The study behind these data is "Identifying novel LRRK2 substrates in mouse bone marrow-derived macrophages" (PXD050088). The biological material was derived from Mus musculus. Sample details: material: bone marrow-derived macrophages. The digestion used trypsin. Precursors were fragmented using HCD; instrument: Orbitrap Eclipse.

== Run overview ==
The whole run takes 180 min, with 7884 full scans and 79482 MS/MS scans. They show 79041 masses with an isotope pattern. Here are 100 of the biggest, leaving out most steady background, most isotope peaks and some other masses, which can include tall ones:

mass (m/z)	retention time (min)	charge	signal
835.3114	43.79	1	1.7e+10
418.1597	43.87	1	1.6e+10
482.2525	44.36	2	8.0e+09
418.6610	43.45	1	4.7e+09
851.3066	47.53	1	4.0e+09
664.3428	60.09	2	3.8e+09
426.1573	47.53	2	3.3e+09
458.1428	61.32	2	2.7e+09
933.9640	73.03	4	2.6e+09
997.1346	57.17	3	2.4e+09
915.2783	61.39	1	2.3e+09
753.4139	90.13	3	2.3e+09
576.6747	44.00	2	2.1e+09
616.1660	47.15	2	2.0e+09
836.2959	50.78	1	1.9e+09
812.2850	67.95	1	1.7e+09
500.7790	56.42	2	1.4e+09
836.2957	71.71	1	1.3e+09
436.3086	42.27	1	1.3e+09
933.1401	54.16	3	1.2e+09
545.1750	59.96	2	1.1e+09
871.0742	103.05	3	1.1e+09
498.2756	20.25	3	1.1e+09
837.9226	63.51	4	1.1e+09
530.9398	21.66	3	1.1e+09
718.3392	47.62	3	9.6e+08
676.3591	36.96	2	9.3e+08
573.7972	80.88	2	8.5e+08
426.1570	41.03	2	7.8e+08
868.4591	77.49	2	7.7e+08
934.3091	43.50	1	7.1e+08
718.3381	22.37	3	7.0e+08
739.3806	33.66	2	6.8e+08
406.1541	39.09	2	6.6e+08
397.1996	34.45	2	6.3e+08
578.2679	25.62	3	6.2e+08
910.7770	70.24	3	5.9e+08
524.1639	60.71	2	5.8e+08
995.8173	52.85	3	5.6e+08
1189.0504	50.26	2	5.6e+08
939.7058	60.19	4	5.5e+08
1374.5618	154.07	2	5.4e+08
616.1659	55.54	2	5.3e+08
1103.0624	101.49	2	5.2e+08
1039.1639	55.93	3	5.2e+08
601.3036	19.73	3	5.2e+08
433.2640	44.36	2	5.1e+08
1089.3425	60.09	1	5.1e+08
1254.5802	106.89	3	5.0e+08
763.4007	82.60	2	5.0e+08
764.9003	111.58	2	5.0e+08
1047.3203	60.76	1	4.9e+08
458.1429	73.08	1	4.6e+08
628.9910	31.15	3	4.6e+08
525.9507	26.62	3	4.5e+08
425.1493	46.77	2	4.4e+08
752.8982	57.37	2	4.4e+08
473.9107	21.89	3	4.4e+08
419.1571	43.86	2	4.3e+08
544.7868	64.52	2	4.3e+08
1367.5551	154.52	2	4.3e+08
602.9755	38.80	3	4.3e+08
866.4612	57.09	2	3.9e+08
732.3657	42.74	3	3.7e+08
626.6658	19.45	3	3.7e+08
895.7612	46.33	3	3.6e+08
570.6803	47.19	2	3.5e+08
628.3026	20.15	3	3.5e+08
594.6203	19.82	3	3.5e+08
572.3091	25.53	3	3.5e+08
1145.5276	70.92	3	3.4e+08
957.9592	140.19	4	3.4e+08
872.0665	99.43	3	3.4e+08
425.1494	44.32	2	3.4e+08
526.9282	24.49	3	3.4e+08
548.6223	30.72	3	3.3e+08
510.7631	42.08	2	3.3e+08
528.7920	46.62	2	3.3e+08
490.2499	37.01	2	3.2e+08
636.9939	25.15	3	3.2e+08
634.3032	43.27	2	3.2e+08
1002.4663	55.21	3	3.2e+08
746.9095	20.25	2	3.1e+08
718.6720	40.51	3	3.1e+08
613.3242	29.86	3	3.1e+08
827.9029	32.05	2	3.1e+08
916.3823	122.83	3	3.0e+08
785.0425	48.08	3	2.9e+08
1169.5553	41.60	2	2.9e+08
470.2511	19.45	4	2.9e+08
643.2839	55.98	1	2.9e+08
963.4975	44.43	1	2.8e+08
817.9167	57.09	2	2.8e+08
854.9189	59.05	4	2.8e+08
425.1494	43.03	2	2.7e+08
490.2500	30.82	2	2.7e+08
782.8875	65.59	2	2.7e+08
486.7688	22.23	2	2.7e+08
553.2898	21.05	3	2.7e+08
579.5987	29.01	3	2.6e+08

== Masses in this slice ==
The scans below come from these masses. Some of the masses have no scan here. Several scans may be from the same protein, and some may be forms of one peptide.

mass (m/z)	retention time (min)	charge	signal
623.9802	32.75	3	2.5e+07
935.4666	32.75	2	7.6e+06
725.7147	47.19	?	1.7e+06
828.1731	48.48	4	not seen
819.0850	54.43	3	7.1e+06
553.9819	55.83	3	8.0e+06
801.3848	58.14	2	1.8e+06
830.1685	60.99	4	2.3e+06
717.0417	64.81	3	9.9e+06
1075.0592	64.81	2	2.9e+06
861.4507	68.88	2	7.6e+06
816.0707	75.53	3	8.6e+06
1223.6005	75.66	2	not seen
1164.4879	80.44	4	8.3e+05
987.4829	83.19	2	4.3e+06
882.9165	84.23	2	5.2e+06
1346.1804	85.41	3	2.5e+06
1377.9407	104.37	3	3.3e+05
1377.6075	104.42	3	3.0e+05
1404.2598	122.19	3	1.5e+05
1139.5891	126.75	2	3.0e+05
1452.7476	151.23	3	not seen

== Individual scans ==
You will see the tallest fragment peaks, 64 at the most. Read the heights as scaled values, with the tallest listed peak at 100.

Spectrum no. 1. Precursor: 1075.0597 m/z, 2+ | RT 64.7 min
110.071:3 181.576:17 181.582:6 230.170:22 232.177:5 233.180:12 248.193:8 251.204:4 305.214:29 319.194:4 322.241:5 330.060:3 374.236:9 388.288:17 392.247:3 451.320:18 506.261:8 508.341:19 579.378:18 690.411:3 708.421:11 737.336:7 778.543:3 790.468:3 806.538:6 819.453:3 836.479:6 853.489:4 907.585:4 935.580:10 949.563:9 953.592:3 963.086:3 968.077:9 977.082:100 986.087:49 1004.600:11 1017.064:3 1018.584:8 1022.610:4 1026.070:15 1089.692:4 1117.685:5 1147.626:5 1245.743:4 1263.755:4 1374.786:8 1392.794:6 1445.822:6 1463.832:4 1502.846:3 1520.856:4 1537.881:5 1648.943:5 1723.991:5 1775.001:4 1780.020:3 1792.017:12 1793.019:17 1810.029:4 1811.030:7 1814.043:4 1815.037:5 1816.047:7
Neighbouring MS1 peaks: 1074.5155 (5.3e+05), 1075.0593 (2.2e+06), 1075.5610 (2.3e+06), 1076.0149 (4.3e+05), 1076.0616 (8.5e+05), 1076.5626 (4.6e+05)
Peak assignments: 451.32 y1 +K(tmtpro), 508.34 y2 +G, 579.38 y3 +A, 708.42 y4 +E, 836.48 y5 +Q, 949.56 y6 +L, 690.41 y4-H2O, 819.45 y5-NH3, 1018.58 y7-H3PO4, 1147.63 y8-H3PO4, 790.47 y9-H3PO4^2+, 806.54 b2-H3PO4, 935.58 b3-H3PO4, 1026.07 p-H3PO4^2+, 305.21 intact tag
Interpretation: (tmtpro)-S(ph)K(tmtpro)ES(ph)LQEAGK(tmtpro)
Probability: 0.99

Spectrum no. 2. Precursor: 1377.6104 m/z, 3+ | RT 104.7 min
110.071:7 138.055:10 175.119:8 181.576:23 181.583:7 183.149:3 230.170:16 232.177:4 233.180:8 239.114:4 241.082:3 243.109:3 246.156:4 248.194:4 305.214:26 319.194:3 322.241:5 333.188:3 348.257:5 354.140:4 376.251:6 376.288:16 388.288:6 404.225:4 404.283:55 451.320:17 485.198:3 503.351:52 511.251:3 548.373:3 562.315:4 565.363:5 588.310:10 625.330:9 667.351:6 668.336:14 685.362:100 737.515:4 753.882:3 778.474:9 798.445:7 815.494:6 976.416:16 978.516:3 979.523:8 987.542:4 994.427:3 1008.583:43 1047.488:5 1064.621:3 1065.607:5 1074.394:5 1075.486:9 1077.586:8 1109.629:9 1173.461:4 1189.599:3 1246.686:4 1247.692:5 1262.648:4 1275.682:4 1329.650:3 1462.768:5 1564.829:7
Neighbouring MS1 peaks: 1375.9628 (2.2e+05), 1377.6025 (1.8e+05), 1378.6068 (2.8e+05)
Peak assignments: 175.12 y1 +R, 246.16 y2 +A, 333.19 y3 +S, 404.23 y4 +A, 588.31 y6 +PS, 685.36 y7 +P, 798.45 y8 +L, 1008.58 y10 +PL, 1109.63 y11 +T, 1246.69 y12 +H, 1462.77 y14 +SE, 404.28 b1 +(tmtpro)-V, 503.35 b2 +V, 815.49 b5 +PSQ, 987.54 b7 +GD, 1189.60 b9 +SD, 667.35 y7-H2O, 668.34 y7-NH3, 376.29 a1, 239.11 internal-HT, 243.11 internal-NQ, 354.14 internal-SEH, 485.20 internal-PSQGD, 511.25 internal-PPSASA, 110.07 imm H, 305.21 intact tag, 1247.69 y12 isotope
Interpretation: (tmtpro)-VVPSQGDSDS(ph)DTDS(ph)SQEENQVSEHTPLLPPSASAR
Probability: 0.20
Competing matches: (tmtpro)-VVPSQGDSDS(ph)DTDSS(ph)QEENQVSEHTPLLPPSASAR 0.15; (tmtpro)-VVPSQGDSDS(ph)DT(ph)DSSQEENQVSEHTPLLPPSASAR 0.10; (tmtpro)-VVPSQGDSDSDTDS(ph)S(ph)QEENQVSEHTPLLPPSASAR 0.10

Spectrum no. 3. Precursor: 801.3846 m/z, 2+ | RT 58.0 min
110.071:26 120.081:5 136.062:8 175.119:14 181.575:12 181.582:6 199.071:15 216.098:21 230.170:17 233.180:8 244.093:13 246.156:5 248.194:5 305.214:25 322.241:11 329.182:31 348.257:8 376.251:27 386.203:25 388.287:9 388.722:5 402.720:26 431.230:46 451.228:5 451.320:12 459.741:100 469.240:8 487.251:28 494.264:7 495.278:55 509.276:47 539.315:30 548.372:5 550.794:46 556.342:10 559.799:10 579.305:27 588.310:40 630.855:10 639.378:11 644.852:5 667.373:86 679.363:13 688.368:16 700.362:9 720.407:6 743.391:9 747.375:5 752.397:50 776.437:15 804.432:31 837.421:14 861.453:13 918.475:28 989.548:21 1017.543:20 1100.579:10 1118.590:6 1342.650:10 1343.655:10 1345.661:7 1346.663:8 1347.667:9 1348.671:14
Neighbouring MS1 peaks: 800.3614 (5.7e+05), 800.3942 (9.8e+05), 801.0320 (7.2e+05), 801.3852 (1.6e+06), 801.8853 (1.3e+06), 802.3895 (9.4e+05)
Peak assignments: 376.25 b1 +(tmtpro)-A, 539.32 b2 +Y, 667.37 b3 +Q, 804.43 b4 +H, 861.45 b5 +G, 918.48 b6 +G, 459.74 b6^2+, 1017.54 b7 +V, 509.28 b7^2+, 1118.59 b8 +T, 559.80 b8^2+, 588.31 b9^2+ +G, 644.85 b10^2+ +L, 216.10 y2-H3PO4, 329.18 y3-H3PO4, 386.20 y4-H3PO4, 487.25 y5-H3PO4, 700.36 y8-H3PO4, 837.42 y9-H3PO4, 451.23 b6-NH3^2+, 1100.58 b8-H2O, 550.79 b8-H2O^2+, 579.31 b9-H2O^2+, 679.36 b11-H3PO4^2+, 348.26 a1, 639.38 a3, 776.44 a4, 989.55 a7, 752.40 p-H3PO4^2+, 110.07 imm H, 305.21 intact tag
Interpretation: (tmtpro)-AYQHGGVTGLS(ph)Q
Probability: 0.99

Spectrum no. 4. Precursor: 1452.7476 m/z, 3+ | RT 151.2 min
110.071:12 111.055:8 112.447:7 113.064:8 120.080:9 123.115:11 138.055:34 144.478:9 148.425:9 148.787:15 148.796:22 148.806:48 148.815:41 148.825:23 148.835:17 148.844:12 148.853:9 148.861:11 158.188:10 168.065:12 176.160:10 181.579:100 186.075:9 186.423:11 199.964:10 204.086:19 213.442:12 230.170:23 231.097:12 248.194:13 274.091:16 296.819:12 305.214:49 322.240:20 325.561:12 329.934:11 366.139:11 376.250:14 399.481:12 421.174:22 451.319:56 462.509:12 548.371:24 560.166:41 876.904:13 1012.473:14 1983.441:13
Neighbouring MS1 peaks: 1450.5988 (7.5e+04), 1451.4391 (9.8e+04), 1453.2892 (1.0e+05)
Peak assignments: none
Interpretation: none found

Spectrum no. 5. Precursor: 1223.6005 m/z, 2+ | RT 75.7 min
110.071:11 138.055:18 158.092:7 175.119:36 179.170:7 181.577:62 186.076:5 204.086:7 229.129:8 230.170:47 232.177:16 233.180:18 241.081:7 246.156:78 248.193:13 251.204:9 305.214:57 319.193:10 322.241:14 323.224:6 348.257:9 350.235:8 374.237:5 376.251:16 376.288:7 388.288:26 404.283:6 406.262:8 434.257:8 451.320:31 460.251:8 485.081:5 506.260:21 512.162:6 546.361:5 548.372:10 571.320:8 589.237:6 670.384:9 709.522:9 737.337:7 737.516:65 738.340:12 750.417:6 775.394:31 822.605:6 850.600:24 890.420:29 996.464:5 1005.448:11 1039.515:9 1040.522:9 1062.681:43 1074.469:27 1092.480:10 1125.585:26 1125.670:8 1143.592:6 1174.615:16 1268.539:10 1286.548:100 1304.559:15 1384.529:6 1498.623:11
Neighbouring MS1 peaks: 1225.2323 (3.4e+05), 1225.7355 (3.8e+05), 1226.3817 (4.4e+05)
Peak assignments: 175.12 y1 +R, 246.16 y2 +A, 460.25 y4 +VD, 775.39 y7 +VSE, 890.42 y8 +D, 1005.45 y9 +D, 1384.53 y12 +PDS(ph), 737.52 b1 +(tmtpro)-K(tmtpro), 850.60 b2 +I, 1062.68 b4 +PD, 158.09 y1-NH3, 229.13 y2-NH3, 1074.47 y10-H3PO4, 1286.55 y12-H3PO4, 1498.62 y14-H3PO4, 709.52 a1, 822.61 a2, 1174.62 p-H3PO4^2+, 305.21 intact tag
Interpretation: (tmtpro)-K(tmtpro)IPDPDS(ph)DDVSEVDAR
Probability: 0.99

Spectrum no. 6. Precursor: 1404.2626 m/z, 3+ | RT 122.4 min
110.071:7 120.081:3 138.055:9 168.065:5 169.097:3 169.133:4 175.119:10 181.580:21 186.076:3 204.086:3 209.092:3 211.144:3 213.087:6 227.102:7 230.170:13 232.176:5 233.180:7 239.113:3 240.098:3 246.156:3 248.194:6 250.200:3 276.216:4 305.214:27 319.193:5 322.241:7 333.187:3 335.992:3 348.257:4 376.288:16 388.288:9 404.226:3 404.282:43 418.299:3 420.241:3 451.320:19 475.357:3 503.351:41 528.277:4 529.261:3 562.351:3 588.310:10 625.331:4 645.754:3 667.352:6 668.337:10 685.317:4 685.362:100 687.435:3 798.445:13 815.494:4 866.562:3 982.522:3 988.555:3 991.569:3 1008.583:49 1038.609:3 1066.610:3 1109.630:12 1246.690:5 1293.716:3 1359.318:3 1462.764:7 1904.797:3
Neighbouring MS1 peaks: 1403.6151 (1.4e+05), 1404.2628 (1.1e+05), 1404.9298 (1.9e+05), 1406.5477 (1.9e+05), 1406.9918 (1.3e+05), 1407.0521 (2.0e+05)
Peak assignments: 175.12 y1 +R, 246.16 y2 +A, 333.19 y3 +S, 404.23 y4 +A, 588.31 y6 +PS, 685.36 y7 +P, 798.45 y8 +L, 1008.58 y10 +PL, 1109.63 y11 +T, 1246.69 y12 +H, 1462.76 y14 +SE, 404.28 b1 +(tmtpro)-V, 503.35 b2 +V, 687.44 b4 +PS, 815.49 b5 +Q, 667.35 y7-H2O, 668.34 y7-NH3, 376.29 a1, 475.36 a2, 211.14 internal-PL, 239.11 internal-HT, 110.07 imm H, 305.21 intact tag
Interpretation: (tmtpro)-VVPSQGDS(ph)DS(ph)DTDS(ph)SQEENQVSEHTPLLPPSASAR
Probability: 0.15
Competing matches: (tmtpro)-VVPSQGDS(ph)DS(ph)DTDSS(ph)QEENQVSEHTPLLPPSASAR 0.15; (tmtpro)-VVPSQGDS(ph)DSDTDS(ph)S(ph)QEENQVSEHTPLLPPSASAR 0.15; (tmtpro)-VVPSQGDS(ph)DSDT(ph)DS(ph)SQEENQVSEHTPLLPPSASAR 0.10

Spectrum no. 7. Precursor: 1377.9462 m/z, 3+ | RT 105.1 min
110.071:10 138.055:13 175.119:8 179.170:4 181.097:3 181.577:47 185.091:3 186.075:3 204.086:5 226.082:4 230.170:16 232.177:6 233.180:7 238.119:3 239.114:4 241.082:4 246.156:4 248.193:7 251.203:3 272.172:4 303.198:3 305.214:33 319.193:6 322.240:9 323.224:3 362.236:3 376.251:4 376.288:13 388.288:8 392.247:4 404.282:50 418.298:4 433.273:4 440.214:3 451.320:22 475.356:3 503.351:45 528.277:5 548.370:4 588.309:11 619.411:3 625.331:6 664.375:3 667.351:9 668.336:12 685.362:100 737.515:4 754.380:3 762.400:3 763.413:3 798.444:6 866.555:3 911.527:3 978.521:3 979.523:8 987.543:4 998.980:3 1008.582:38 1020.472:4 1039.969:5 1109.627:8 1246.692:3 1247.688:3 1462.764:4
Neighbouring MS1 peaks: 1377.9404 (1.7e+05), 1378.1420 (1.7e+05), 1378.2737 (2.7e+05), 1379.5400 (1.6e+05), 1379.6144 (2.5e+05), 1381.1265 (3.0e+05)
Peak assignments: 175.12 y1 +R, 246.16 y2 +A, 588.31 y6, 685.36 y7 +P, 798.44 y8 +L, 911.53 y9 +L, 1008.58 y10 +P, 1109.63 y11 +T, 1246.69 y12 +H, 1462.76 y14 +SE, 404.28 b1 +(tmtpro)-V, 503.35 b2 +V, 987.54 b7, 667.35 y7-H2O, 668.34 y7-NH3, 376.29 a1, 475.36 a2, 185.09 internal-PS, 239.11 internal-HT, 440.21 internal-PPSAS, 110.07 imm H, 305.21 intact tag, 1247.69 y12 isotope
Interpretation: (tmtpro)-VVPSQGDS(ph)DSDTDS(ph)SQEENQVSEHTPLLPPSASAR selected as M+1
Probability: 0.20
Competing matches: (tmtpro)-VVPSQGDS(ph)DS(ph)DTDSSQEENQVSEHTPLLPPSASAR selected as M+1 0.15; (tmtpro)-VVPSQGDS(ph)DSDTDSS(ph)QEENQVSEHTPLLPPSASAR selected as M+1 0.15; (tmtpro)-VVPSQGDS(ph)DSDT(ph)DSSQEENQVSEHTPLLPPSASAR selected as M+1 0.10

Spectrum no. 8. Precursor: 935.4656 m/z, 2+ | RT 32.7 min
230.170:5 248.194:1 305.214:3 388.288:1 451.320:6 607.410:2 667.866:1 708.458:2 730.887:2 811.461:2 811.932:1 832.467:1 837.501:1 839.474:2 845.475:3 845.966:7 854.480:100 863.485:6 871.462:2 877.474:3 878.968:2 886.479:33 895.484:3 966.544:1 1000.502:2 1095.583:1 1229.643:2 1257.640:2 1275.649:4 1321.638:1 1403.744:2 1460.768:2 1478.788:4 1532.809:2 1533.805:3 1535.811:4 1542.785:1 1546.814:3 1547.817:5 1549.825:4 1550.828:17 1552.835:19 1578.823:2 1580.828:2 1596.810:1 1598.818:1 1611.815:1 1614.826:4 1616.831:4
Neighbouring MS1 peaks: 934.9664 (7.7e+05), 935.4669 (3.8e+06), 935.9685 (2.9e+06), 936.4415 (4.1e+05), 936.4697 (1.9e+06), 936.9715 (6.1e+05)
Peak assignments: 451.32 y1 +K(tmtpro), 607.41 y3 +GV, 708.46 y4 +T, 837.50 y5 +E, 966.54 y6 +E, 1095.58 y7 +E, 1321.64 b9-H3PO4, 886.48 p-H3PO4^2+, 305.21 intact tag
Interpretation: (tmtpro)-S(ph)M(ox)REEETGVK(tmtpro)
Probability: 0.99

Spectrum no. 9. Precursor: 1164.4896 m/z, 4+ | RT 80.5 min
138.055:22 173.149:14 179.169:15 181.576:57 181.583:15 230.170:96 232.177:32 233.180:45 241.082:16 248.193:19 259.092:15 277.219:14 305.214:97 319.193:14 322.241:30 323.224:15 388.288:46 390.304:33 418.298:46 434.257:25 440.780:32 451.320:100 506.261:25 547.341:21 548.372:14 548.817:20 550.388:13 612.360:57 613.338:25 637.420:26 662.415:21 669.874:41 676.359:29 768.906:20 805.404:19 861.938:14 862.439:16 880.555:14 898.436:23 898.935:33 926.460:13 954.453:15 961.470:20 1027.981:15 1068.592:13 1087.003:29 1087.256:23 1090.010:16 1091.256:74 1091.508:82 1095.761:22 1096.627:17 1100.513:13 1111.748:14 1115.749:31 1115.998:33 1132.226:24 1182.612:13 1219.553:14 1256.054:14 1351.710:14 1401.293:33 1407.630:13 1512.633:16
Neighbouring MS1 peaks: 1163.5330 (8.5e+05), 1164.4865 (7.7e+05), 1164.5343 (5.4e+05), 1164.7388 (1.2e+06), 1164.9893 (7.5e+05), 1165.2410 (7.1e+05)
Peak assignments: 451.32 y1 +K(tmtpro), 550.39 y2 +V, 637.42 y3 +S, 880.56 y5 +SR, 440.78 y5^2+, 1096.63 y7 +SE, 548.82 y7^2+, 613.34 y8^2+ +E, 418.30 b1 +(tmtpro)-I, 547.34 b2 +E, 612.36 b5^2+ +K(tmtpro)ED, 669.87 b6^2+ +D, 1351.71 y10-H3PO4, 676.36 y10-H3PO4^2+, 805.40 y12-H3PO4^2+, 898.44 y14-H3PO4^2+, 768.91 b8-H3PO4^2+, 861.94 b10-H3PO4^2+, 926.46 b11-H3PO4^2+, 390.30 a1, 305.21 intact tag, 862.44 b10-H3PO4^2+ isotope, 898.94 y14-H3PO4^2+ isotope
Interpretation: (tmtpro)-IEK(tmtpro)EDDS(ph)EGEES(ph)EEEEEGEEEGS(ph)ESESRSVK(tmtpro)
Probability: 0.95

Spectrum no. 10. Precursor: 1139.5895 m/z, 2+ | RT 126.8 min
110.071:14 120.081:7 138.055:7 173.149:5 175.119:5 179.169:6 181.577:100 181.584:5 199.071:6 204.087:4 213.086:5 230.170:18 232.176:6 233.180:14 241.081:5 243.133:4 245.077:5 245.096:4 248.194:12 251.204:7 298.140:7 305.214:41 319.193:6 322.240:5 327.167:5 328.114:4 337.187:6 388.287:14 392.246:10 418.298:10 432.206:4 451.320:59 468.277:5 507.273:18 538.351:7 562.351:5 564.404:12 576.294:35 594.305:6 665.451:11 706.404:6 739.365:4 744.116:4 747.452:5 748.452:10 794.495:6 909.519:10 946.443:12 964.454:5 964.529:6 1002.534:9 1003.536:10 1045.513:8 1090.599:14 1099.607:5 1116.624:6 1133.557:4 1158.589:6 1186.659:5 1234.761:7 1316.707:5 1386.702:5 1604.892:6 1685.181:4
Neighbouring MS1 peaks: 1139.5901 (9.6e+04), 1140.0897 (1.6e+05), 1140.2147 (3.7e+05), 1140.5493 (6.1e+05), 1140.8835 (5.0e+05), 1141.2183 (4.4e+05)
Peak assignments: 451.32 y1 +K(tmtpro), 564.40 y2 +L, 665.45 y3 +T, 794.50 y4 +E, 909.52 y5 +D, 1234.76 y8 +VLL, 1604.89 y12, 392.25 b1 +(tmtpro)-S, 507.27 b2 +D, 576.29 b3-H3PO4, 946.44 b7-H3PO4, 1045.51 b8-H3PO4, 1158.59 b9-H3PO4, 1386.70 b11-H3PO4, 1090.60 p-H3PO4^2+, 305.21 intact tag
Interpretation: (tmtpro)-SDS(ph)PTGDVLLDETLK(tmtpro)
Probability: 0.75
Competing matches: (tmtpro)-SDSPT(ph)GDVLLDETLK(tmtpro) 0.25

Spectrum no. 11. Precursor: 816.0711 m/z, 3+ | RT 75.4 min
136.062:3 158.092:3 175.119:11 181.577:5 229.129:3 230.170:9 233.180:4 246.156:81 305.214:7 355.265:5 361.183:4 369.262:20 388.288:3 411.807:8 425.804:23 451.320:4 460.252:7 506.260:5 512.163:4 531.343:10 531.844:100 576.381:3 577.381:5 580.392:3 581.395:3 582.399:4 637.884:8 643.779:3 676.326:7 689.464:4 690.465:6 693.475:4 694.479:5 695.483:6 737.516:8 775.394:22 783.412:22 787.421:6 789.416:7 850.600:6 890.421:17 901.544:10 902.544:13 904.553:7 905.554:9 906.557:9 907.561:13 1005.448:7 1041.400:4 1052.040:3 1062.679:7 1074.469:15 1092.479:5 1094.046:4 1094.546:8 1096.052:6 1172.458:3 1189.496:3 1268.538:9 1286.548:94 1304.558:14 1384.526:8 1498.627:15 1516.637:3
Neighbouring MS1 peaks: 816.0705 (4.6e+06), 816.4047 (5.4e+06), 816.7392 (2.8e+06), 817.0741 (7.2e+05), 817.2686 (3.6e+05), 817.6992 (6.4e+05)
The same neutral mass as scan 5, in a different charge state and at about the same time. Shared peaks include that scan's b4, y1, y2, y4, y7, y8, y9 and y12.
Peak assignments: 175.12 y1 +R, 246.16 y2 +A, 361.18 y3 +D, 460.25 y4 +V, 676.33 y6 +SE, 775.39 y7 +V, 890.42 y8 +D, 1005.45 y9 +D, 1384.53 y12 +PDS(ph), 737.52 b1 +(tmtpro)-K(tmtpro), 369.26 b1^2+, 850.60 b2 +I, 425.80 b2^2+, 1062.68 b4 +PD, 531.84 b4^2+, 637.88 b6^2+ +PD, 158.09 y1-NH3, 229.13 y2-NH3, 1074.47 y10-H3PO4, 1189.50 y11-H3PO4, 1286.55 y12-H3PO4, 643.78 y12-H3PO4^2+, 1498.63 y14-H3PO4, 787.42 b9-H3PO4^2+, 1052.04 b14-H3PO4^2+, 783.41 p-H3PO4^3+, 305.21 intact tag
Interpretation: (tmtpro)-K(tmtpro)IPDPDS(ph)DDVSEVDAR
Probability: 0.99

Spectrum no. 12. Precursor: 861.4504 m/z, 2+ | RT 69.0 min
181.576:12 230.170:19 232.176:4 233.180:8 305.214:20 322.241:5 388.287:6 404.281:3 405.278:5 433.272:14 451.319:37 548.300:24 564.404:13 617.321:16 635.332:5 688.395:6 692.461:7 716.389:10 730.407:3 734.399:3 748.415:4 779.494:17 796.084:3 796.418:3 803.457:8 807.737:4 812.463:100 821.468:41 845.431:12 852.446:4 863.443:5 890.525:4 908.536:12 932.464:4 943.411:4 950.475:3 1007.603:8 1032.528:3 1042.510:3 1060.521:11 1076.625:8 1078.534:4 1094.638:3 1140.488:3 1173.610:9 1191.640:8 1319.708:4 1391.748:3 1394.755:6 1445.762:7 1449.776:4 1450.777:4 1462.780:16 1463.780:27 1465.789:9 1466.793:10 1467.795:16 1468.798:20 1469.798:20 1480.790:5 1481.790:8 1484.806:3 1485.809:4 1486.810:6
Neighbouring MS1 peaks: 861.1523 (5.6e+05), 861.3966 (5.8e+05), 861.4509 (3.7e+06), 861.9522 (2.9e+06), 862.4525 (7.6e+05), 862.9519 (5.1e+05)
Peak assignments: 451.32 y1 +K(tmtpro), 564.40 y2 +L, 692.46 y3 +Q, 779.49 y4 +S, 908.54 y5 +E, 1007.60 y6 +V, 433.27 b1 +(tmtpro)-Q, 548.30 b2 +D, 943.41 b5 +S(ph)VE, 890.53 y5-H2O, 1076.63 y7-H3PO4, 617.32 b3-H3PO4, 716.39 b4-H3PO4, 845.43 b5-H3PO4, 932.46 b6-H3PO4, 1060.52 b7-H3PO4, 1140.49 b7-H2O, 1173.61 b8-H3PO4, 405.28 a1, 812.46 p-H3PO4^2+, 852.45 p-H2O^2+, 305.21 intact tag
Interpretation: (tmtpro)-QDS(ph)VESQLK(tmtpro)
Probability: 0.99

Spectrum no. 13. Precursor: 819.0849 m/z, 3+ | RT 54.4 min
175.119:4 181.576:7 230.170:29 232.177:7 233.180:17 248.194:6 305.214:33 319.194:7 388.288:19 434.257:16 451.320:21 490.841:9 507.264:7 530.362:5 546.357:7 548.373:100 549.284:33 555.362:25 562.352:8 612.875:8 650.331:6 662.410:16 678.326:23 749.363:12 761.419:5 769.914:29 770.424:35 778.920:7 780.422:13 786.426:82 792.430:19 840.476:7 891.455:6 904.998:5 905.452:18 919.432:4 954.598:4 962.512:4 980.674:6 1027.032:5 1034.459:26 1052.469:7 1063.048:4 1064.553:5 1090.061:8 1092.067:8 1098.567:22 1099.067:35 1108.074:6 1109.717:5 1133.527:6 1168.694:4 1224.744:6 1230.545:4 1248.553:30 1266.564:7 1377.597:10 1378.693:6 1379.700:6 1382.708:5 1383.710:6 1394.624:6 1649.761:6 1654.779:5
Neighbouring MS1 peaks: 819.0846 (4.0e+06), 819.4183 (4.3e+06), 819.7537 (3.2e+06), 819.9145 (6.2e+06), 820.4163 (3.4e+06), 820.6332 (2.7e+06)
Peak assignments: 451.32 y1 +K(tmtpro), 548.37 y2 +P, 980.67 y3 +K(tmtpro), 490.84 y3^2+, 1109.72 y4 +E, 555.36 y4^2+, 1224.74 y5 +D, 612.88 y5^2+, 662.41 y6^2+ +V, 434.26 b1 +(tmtpro)-E, 549.28 b2 +D, 678.33 b3 +E, 749.36 b4 +A, 530.36 y2-H2O, 546.36 y4-H2O^2+, 840.48 y10-H3PO4^2+, 905.00 y11-H3PO4^2+, 962.51 y12-H3PO4^2+, 919.43 b6-H3PO4, 1034.46 b7-H3PO4, 1133.53 b8-H3PO4, 1248.55 b9-H3PO4, 1377.60 b10-H3PO4, 905.45 b11-H3PO4^2+, 650.33 a3, 786.43 p-H3PO4^3+, 562.35 internal-EK(tmtpro), 305.21 intact tag
Interpretation: (tmtpro)-EDEAS(ph)TDVDEK(tmtpro)PK(tmtpro)
Probability: 0.60
Competing matches: (tmtpro)-EDEAST(ph)DVDEK(tmtpro)PK(tmtpro) 0.40

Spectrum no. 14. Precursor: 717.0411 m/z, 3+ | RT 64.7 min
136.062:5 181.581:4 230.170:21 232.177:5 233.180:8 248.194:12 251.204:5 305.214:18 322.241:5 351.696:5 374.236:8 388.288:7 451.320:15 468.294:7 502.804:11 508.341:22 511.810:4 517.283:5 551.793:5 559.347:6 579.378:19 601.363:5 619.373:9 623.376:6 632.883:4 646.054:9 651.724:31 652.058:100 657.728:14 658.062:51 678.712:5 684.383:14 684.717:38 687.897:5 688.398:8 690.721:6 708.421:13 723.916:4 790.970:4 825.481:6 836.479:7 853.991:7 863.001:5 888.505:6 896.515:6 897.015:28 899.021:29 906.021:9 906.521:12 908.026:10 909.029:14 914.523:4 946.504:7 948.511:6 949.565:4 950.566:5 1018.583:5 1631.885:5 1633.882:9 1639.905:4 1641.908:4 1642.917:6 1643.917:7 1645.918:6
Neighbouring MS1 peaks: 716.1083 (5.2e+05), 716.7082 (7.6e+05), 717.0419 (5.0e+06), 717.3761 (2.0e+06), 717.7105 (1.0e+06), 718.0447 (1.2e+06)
Same neutral mass as scan 1, in a different charge state and at about the same time. The peaks in common include scan 1's y1, y2, y3, y4, y5 and y6.
Peak assignments: 451.32 y1 +K(tmtpro), 508.34 y2 +G, 579.38 y3 +A, 708.42 y4 +E, 836.48 y5 +Q, 949.57 y6 +L, 517.28 b3^2+ +(tmtpro)-S(ph)K(tmtpro)E, 1018.58 y7-H3PO4, 468.29 b3-H3PO4^2+, 551.79 b4-H3PO4^2+, 684.38 p-H3PO4^3+, 305.21 intact tag, 950.57 y6 isotope
Interpretation: (tmtpro)-S(ph)K(tmtpro)ES(ph)LQEAGK(tmtpro)
Probability: 0.99

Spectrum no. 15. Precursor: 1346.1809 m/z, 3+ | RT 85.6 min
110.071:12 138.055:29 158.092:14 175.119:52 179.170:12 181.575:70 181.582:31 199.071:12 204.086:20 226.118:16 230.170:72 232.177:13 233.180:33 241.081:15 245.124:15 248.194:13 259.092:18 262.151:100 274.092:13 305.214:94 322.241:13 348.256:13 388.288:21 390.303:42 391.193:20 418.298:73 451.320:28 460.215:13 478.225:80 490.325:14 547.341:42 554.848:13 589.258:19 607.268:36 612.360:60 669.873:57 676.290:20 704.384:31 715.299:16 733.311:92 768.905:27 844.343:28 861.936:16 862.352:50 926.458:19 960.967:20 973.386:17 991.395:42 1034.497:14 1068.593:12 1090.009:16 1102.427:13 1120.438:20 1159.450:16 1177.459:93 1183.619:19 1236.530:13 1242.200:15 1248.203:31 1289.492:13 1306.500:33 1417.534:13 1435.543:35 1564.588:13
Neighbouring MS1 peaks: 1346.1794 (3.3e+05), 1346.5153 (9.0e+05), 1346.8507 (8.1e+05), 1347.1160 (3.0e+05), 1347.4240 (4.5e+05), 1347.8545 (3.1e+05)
Peak assignments: none
Interpretation: no confident match

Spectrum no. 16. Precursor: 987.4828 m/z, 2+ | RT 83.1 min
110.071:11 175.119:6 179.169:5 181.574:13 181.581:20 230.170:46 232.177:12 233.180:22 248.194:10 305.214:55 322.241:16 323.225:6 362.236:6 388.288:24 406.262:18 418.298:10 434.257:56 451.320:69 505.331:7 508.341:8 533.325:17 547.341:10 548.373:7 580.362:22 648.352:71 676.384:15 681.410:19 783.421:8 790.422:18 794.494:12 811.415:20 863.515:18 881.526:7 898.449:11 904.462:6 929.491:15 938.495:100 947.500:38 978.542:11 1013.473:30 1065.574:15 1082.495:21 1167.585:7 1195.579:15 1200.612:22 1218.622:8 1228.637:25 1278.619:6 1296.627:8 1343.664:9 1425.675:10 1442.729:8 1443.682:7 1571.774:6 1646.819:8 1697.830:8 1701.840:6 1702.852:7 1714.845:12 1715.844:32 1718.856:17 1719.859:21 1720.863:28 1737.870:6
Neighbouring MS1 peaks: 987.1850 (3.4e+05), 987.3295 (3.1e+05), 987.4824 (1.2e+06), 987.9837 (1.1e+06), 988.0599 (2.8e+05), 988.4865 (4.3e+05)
Peak assignments: 451.32 y1 +K(tmtpro), 580.36 y2 +E, 681.41 y3 +T, 794.49 y4 +L, 434.26 b1 +(tmtpro)-E, 533.33 b2 +V, 648.35 b3 +D, 811.42 b4 +Y, 898.45 b5 +S, 1013.47 b6 +D, 863.52 y5-H3PO4, 978.54 y6-H3PO4, 1065.57 y7-H3PO4, 1228.64 y8-H3PO4, 1343.66 y9-H3PO4, 1442.73 y10-H3PO4, 1082.50 b7-H3PO4, 1195.58 b8-H3PO4, 1296.63 b9-H3PO4, 1425.68 b10-H3PO4, 406.26 a1, 505.33 a2, 783.42 a4, 938.50 p-H3PO4^2+, 305.21 intact tag
Interpretation: (tmtpro)-EVDYSDS(ph)LTEK(tmtpro)
Probability: 0.99

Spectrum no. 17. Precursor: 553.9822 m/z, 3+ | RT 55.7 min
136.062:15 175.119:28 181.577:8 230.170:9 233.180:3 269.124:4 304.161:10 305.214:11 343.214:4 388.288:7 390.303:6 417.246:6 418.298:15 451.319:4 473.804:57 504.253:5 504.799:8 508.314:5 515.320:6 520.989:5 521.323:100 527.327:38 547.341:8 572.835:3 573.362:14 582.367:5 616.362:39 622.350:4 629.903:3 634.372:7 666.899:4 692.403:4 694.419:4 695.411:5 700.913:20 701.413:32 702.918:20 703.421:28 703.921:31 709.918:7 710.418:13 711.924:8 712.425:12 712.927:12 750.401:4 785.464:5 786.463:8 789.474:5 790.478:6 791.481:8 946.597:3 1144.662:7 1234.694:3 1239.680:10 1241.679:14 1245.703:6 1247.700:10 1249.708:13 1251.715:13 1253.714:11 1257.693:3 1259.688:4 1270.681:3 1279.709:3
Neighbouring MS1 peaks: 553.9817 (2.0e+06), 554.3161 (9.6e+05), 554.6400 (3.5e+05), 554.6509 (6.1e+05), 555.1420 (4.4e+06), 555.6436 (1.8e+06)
Peak assignments: 175.12 y1 +R, 304.16 y2 +E, 417.25 y3 +L, 946.60 y5 +PK(tmtpro), 473.80 y5^2+, 418.30 b1 +(tmtpro)-I, 547.34 b2 +E, 622.35 b5^2+ +S(ph)PK(tmtpro), 508.31 y6-H3PO4^2+, 1144.66 y7-H3PO4, 572.84 y7-H3PO4^2+, 616.36 b3-H3PO4, 573.36 b5-H3PO4^2+, 629.90 b6-H3PO4^2+, 694.42 b7-H3PO4^2+, 390.30 a1, 521.32 p-H3PO4^3+, 305.21 intact tag
Interpretation: (tmtpro)-IES(ph)PK(tmtpro)LER
Probability: 0.99

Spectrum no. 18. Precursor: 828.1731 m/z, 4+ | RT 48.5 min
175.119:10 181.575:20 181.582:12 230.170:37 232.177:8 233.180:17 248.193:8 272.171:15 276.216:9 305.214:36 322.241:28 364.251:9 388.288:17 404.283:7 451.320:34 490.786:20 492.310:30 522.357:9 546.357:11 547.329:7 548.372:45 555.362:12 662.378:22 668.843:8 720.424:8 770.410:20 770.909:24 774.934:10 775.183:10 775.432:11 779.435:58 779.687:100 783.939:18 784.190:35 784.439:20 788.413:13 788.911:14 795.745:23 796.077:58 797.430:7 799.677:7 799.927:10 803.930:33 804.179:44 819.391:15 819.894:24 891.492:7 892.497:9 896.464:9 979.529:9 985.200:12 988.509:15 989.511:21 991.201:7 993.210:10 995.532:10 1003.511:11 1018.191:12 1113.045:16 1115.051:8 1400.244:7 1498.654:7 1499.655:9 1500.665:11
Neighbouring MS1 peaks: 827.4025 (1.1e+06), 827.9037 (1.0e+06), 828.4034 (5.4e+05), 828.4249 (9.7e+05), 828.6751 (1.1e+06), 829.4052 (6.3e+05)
Peak assignments: 451.32 y1 +K(tmtpro), 548.37 y2 +P, 555.36 y4^2+ +EK(tmtpro), 662.38 b6^2+, 546.36 y4-H2O^2+, 305.21 intact tag
Interpretation: (tmtpro)-REGK(tmtpro)EDEAS(ph)T(ph)DVDEK(tmtpro)PK(tmtpro)
Probability: 0.90

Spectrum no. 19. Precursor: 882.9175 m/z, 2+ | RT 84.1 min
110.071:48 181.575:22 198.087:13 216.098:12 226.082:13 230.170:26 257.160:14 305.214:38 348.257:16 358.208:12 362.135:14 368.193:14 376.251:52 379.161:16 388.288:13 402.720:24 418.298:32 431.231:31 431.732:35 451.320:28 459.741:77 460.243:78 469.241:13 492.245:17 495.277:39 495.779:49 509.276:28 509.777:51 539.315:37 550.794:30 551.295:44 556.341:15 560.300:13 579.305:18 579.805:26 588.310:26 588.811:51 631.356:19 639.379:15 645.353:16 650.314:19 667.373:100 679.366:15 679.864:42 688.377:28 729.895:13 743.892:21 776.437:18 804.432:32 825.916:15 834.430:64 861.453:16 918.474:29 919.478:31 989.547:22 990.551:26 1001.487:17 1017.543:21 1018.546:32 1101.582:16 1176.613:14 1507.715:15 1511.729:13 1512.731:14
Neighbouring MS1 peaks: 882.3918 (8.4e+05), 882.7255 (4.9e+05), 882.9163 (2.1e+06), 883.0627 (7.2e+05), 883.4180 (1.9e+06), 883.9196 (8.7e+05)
Against scan 3, the neutral mass is about 163.07 Da heavier. Recurring here: scan 3's b3, b4, b5, b6, b6^2+, b7, b7^2+ and b9^2+.
Peak assignments: 376.25 b1 +(tmtpro)-A, 539.32 b2 +Y, 667.37 b3 +Q, 804.43 b4 +H, 861.45 b5 +G, 918.47 b6 +G, 459.74 b6^2+, 1017.54 b7 +V, 509.28 b7^2+, 588.31 b9^2+ +TG, 379.16 y3-H3PO4, 492.25 y4-H3PO4, 650.31 y6-H3PO4, 550.79 b8-H2O^2+, 579.31 b9-H2O^2+, 679.37 b11-H3PO4^2+, 348.26 a1, 639.38 a3, 776.44 a4, 989.55 a7, 110.07 imm H, 305.21 intact tag, 460.24 b6^2+ isotope, 919.48 b6 isotope, 990.55 a7 isotope
Interpretation: (tmtpro)-AYQHGGVTGLS(ph)QY
Probability: 0.90
Competing matches: (tmtpro)-AYQHGGVT(ph)GLSQY 0.05

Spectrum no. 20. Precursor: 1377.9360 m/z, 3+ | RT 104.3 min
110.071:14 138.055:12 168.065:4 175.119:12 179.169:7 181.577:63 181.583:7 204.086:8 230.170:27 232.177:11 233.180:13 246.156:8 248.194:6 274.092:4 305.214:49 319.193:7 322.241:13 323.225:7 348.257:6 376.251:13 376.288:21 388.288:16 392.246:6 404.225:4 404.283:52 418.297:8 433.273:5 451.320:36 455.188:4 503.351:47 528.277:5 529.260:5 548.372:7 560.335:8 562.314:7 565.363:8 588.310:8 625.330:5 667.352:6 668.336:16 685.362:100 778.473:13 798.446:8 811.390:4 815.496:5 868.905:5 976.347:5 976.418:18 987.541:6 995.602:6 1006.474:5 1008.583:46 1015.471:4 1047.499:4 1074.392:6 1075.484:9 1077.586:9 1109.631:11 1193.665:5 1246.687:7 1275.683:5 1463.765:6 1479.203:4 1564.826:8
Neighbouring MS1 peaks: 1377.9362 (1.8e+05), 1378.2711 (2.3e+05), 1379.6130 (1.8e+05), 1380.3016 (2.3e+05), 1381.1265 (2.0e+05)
Peak assignments: 175.12 y1 +R, 246.16 y2 +A, 404.23 y4 +AS, 588.31 y6 +PS, 685.36 y7 +P, 798.45 y8 +L, 1008.58 y10 +PL, 1109.63 y11 +T, 1246.69 y12 +H, 404.28 b1 +(tmtpro)-V, 503.35 b2 +V, 815.50 b5 +PSQ, 987.54 b7 +GD, 667.35 y7-H2O, 668.34 y7-NH3, 376.29 a1, 110.07 imm H, 305.21 intact tag
Interpretation: (tmtpro)-VVPSQGDS(ph)DSDTDSSQEENQVS(ph)EHTPLLPPSASAR selected as M+1
Probability: 0.20
Competing matches: (tmtpro)-VVPSQGDS(ph)DS(ph)DTDSSQEENQVSEHTPLLPPSASAR selected as M+1 0.15; (tmtpro)-VVPSQGDS(ph)DSDTDS(ph)SQEENQVSEHTPLLPPSASAR selected as M+1 0.10; (tmtpro)-VVPSQGDS(ph)DSDTDSS(ph)QEENQVSEHTPLLPPSASAR selected as M+1 0.10

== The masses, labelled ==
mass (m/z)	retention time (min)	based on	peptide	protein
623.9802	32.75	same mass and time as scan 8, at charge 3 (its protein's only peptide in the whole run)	(tmtpro)-S(ph)M(ox)REEETGVK(tmtpro)	Ifi211 (rests on one peptide)
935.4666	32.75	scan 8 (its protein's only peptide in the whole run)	(tmtpro)-S(ph)M(ox)REEETGVK(tmtpro)	Ifi211 (rests on one peptide)
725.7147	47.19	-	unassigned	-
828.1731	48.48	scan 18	(tmtpro)-REGK(tmtpro)EDEAS(ph)T(ph)DVDEK(tmtpro)PK(tmtpro)	Slc16a1
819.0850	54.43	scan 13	(tmtpro)-EDEAS(ph)TDVDEK(tmtpro)PK(tmtpro) (site uncertain)	Slc16a1
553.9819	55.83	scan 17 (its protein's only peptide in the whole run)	(tmtpro)-IES(ph)PK(tmtpro)LER	Hsph1 (rests on one peptide)
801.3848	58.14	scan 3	(tmtpro)-AYQHGGVTGLS(ph)Q	Upf1
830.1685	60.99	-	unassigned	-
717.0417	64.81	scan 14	(tmtpro)-S(ph)K(tmtpro)ES(ph)LQEAGK(tmtpro)	Slc16a1
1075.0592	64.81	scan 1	(tmtpro)-S(ph)K(tmtpro)ES(ph)LQEAGK(tmtpro)	Slc16a1
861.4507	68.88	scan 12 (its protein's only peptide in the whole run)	(tmtpro)-QDS(ph)VESQLK(tmtpro)	Eeig2 (rests on one peptide)
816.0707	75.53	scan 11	(tmtpro)-K(tmtpro)IPDPDS(ph)DDVSEVDAR	Smarca4
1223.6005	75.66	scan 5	(tmtpro)-K(tmtpro)IPDPDS(ph)DDVSEVDAR	Smarca4
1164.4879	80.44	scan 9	(tmtpro)-IEK(tmtpro)EDDS(ph)EGEES(ph)EEEEEGEEEGS(ph)ESESRSVK(tmtpro)	Smarca4
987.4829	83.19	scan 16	(tmtpro)-EVDYSDS(ph)LTEK(tmtpro)	Smarca4
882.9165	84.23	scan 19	(tmtpro)-AYQHGGVTGLS(ph)QY (site uncertain)	Upf1
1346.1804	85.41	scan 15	unassigned	-
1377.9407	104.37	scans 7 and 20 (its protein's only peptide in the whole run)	(tmtpro)-VVPSQGDS(ph)DSDTDSSQEENQVS(ph)EHTPLLPPSASAR selected as M+1 (only a guess)	Rnf13, if the peptide is right (rests on one peptide)
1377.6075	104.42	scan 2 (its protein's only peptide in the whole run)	(tmtpro)-VVPSQGDSDS(ph)DTDS(ph)SQEENQVSEHTPLLPPSASAR (only a guess)	Rnf13, if the peptide is right (rests on one peptide)
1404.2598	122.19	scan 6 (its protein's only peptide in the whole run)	(tmtpro)-VVPSQGDS(ph)DS(ph)DTDS(ph)SQEENQVSEHTPLLPPSASAR (only a guess)	Rnf13, if the peptide is right (rests on one peptide)
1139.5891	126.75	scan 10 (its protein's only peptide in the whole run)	(tmtpro)-SDS(ph)PTGDVLLDETLK(tmtpro) (site uncertain)	Golph3l (rests on one peptide)
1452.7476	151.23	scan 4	unassigned	-

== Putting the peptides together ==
- Scans 1, 13, 14 and 18: 3 peptides of Monocarboxylate transporter 1 (Slc16a1, P53986). These scans cover residues 210-219 and 453-469 of its 493 residues.
- Scans 3 and 19: 2 peptides of Regulator of nonsense transcripts 1 (Upf1, Q9EPU0). These scans cover residues 1112-1124 of its 1124 residues.
- Scans 5, 9, 11 and 16: 3 peptides of SWI/SNF-related matrix-associated actin-dependent regulator of chromatin subfamily A member 4 (Smarca4, Q3TKT4). These scans cover residues 689-704, 1343-1353 and 1530-1560 of its 1613 residues.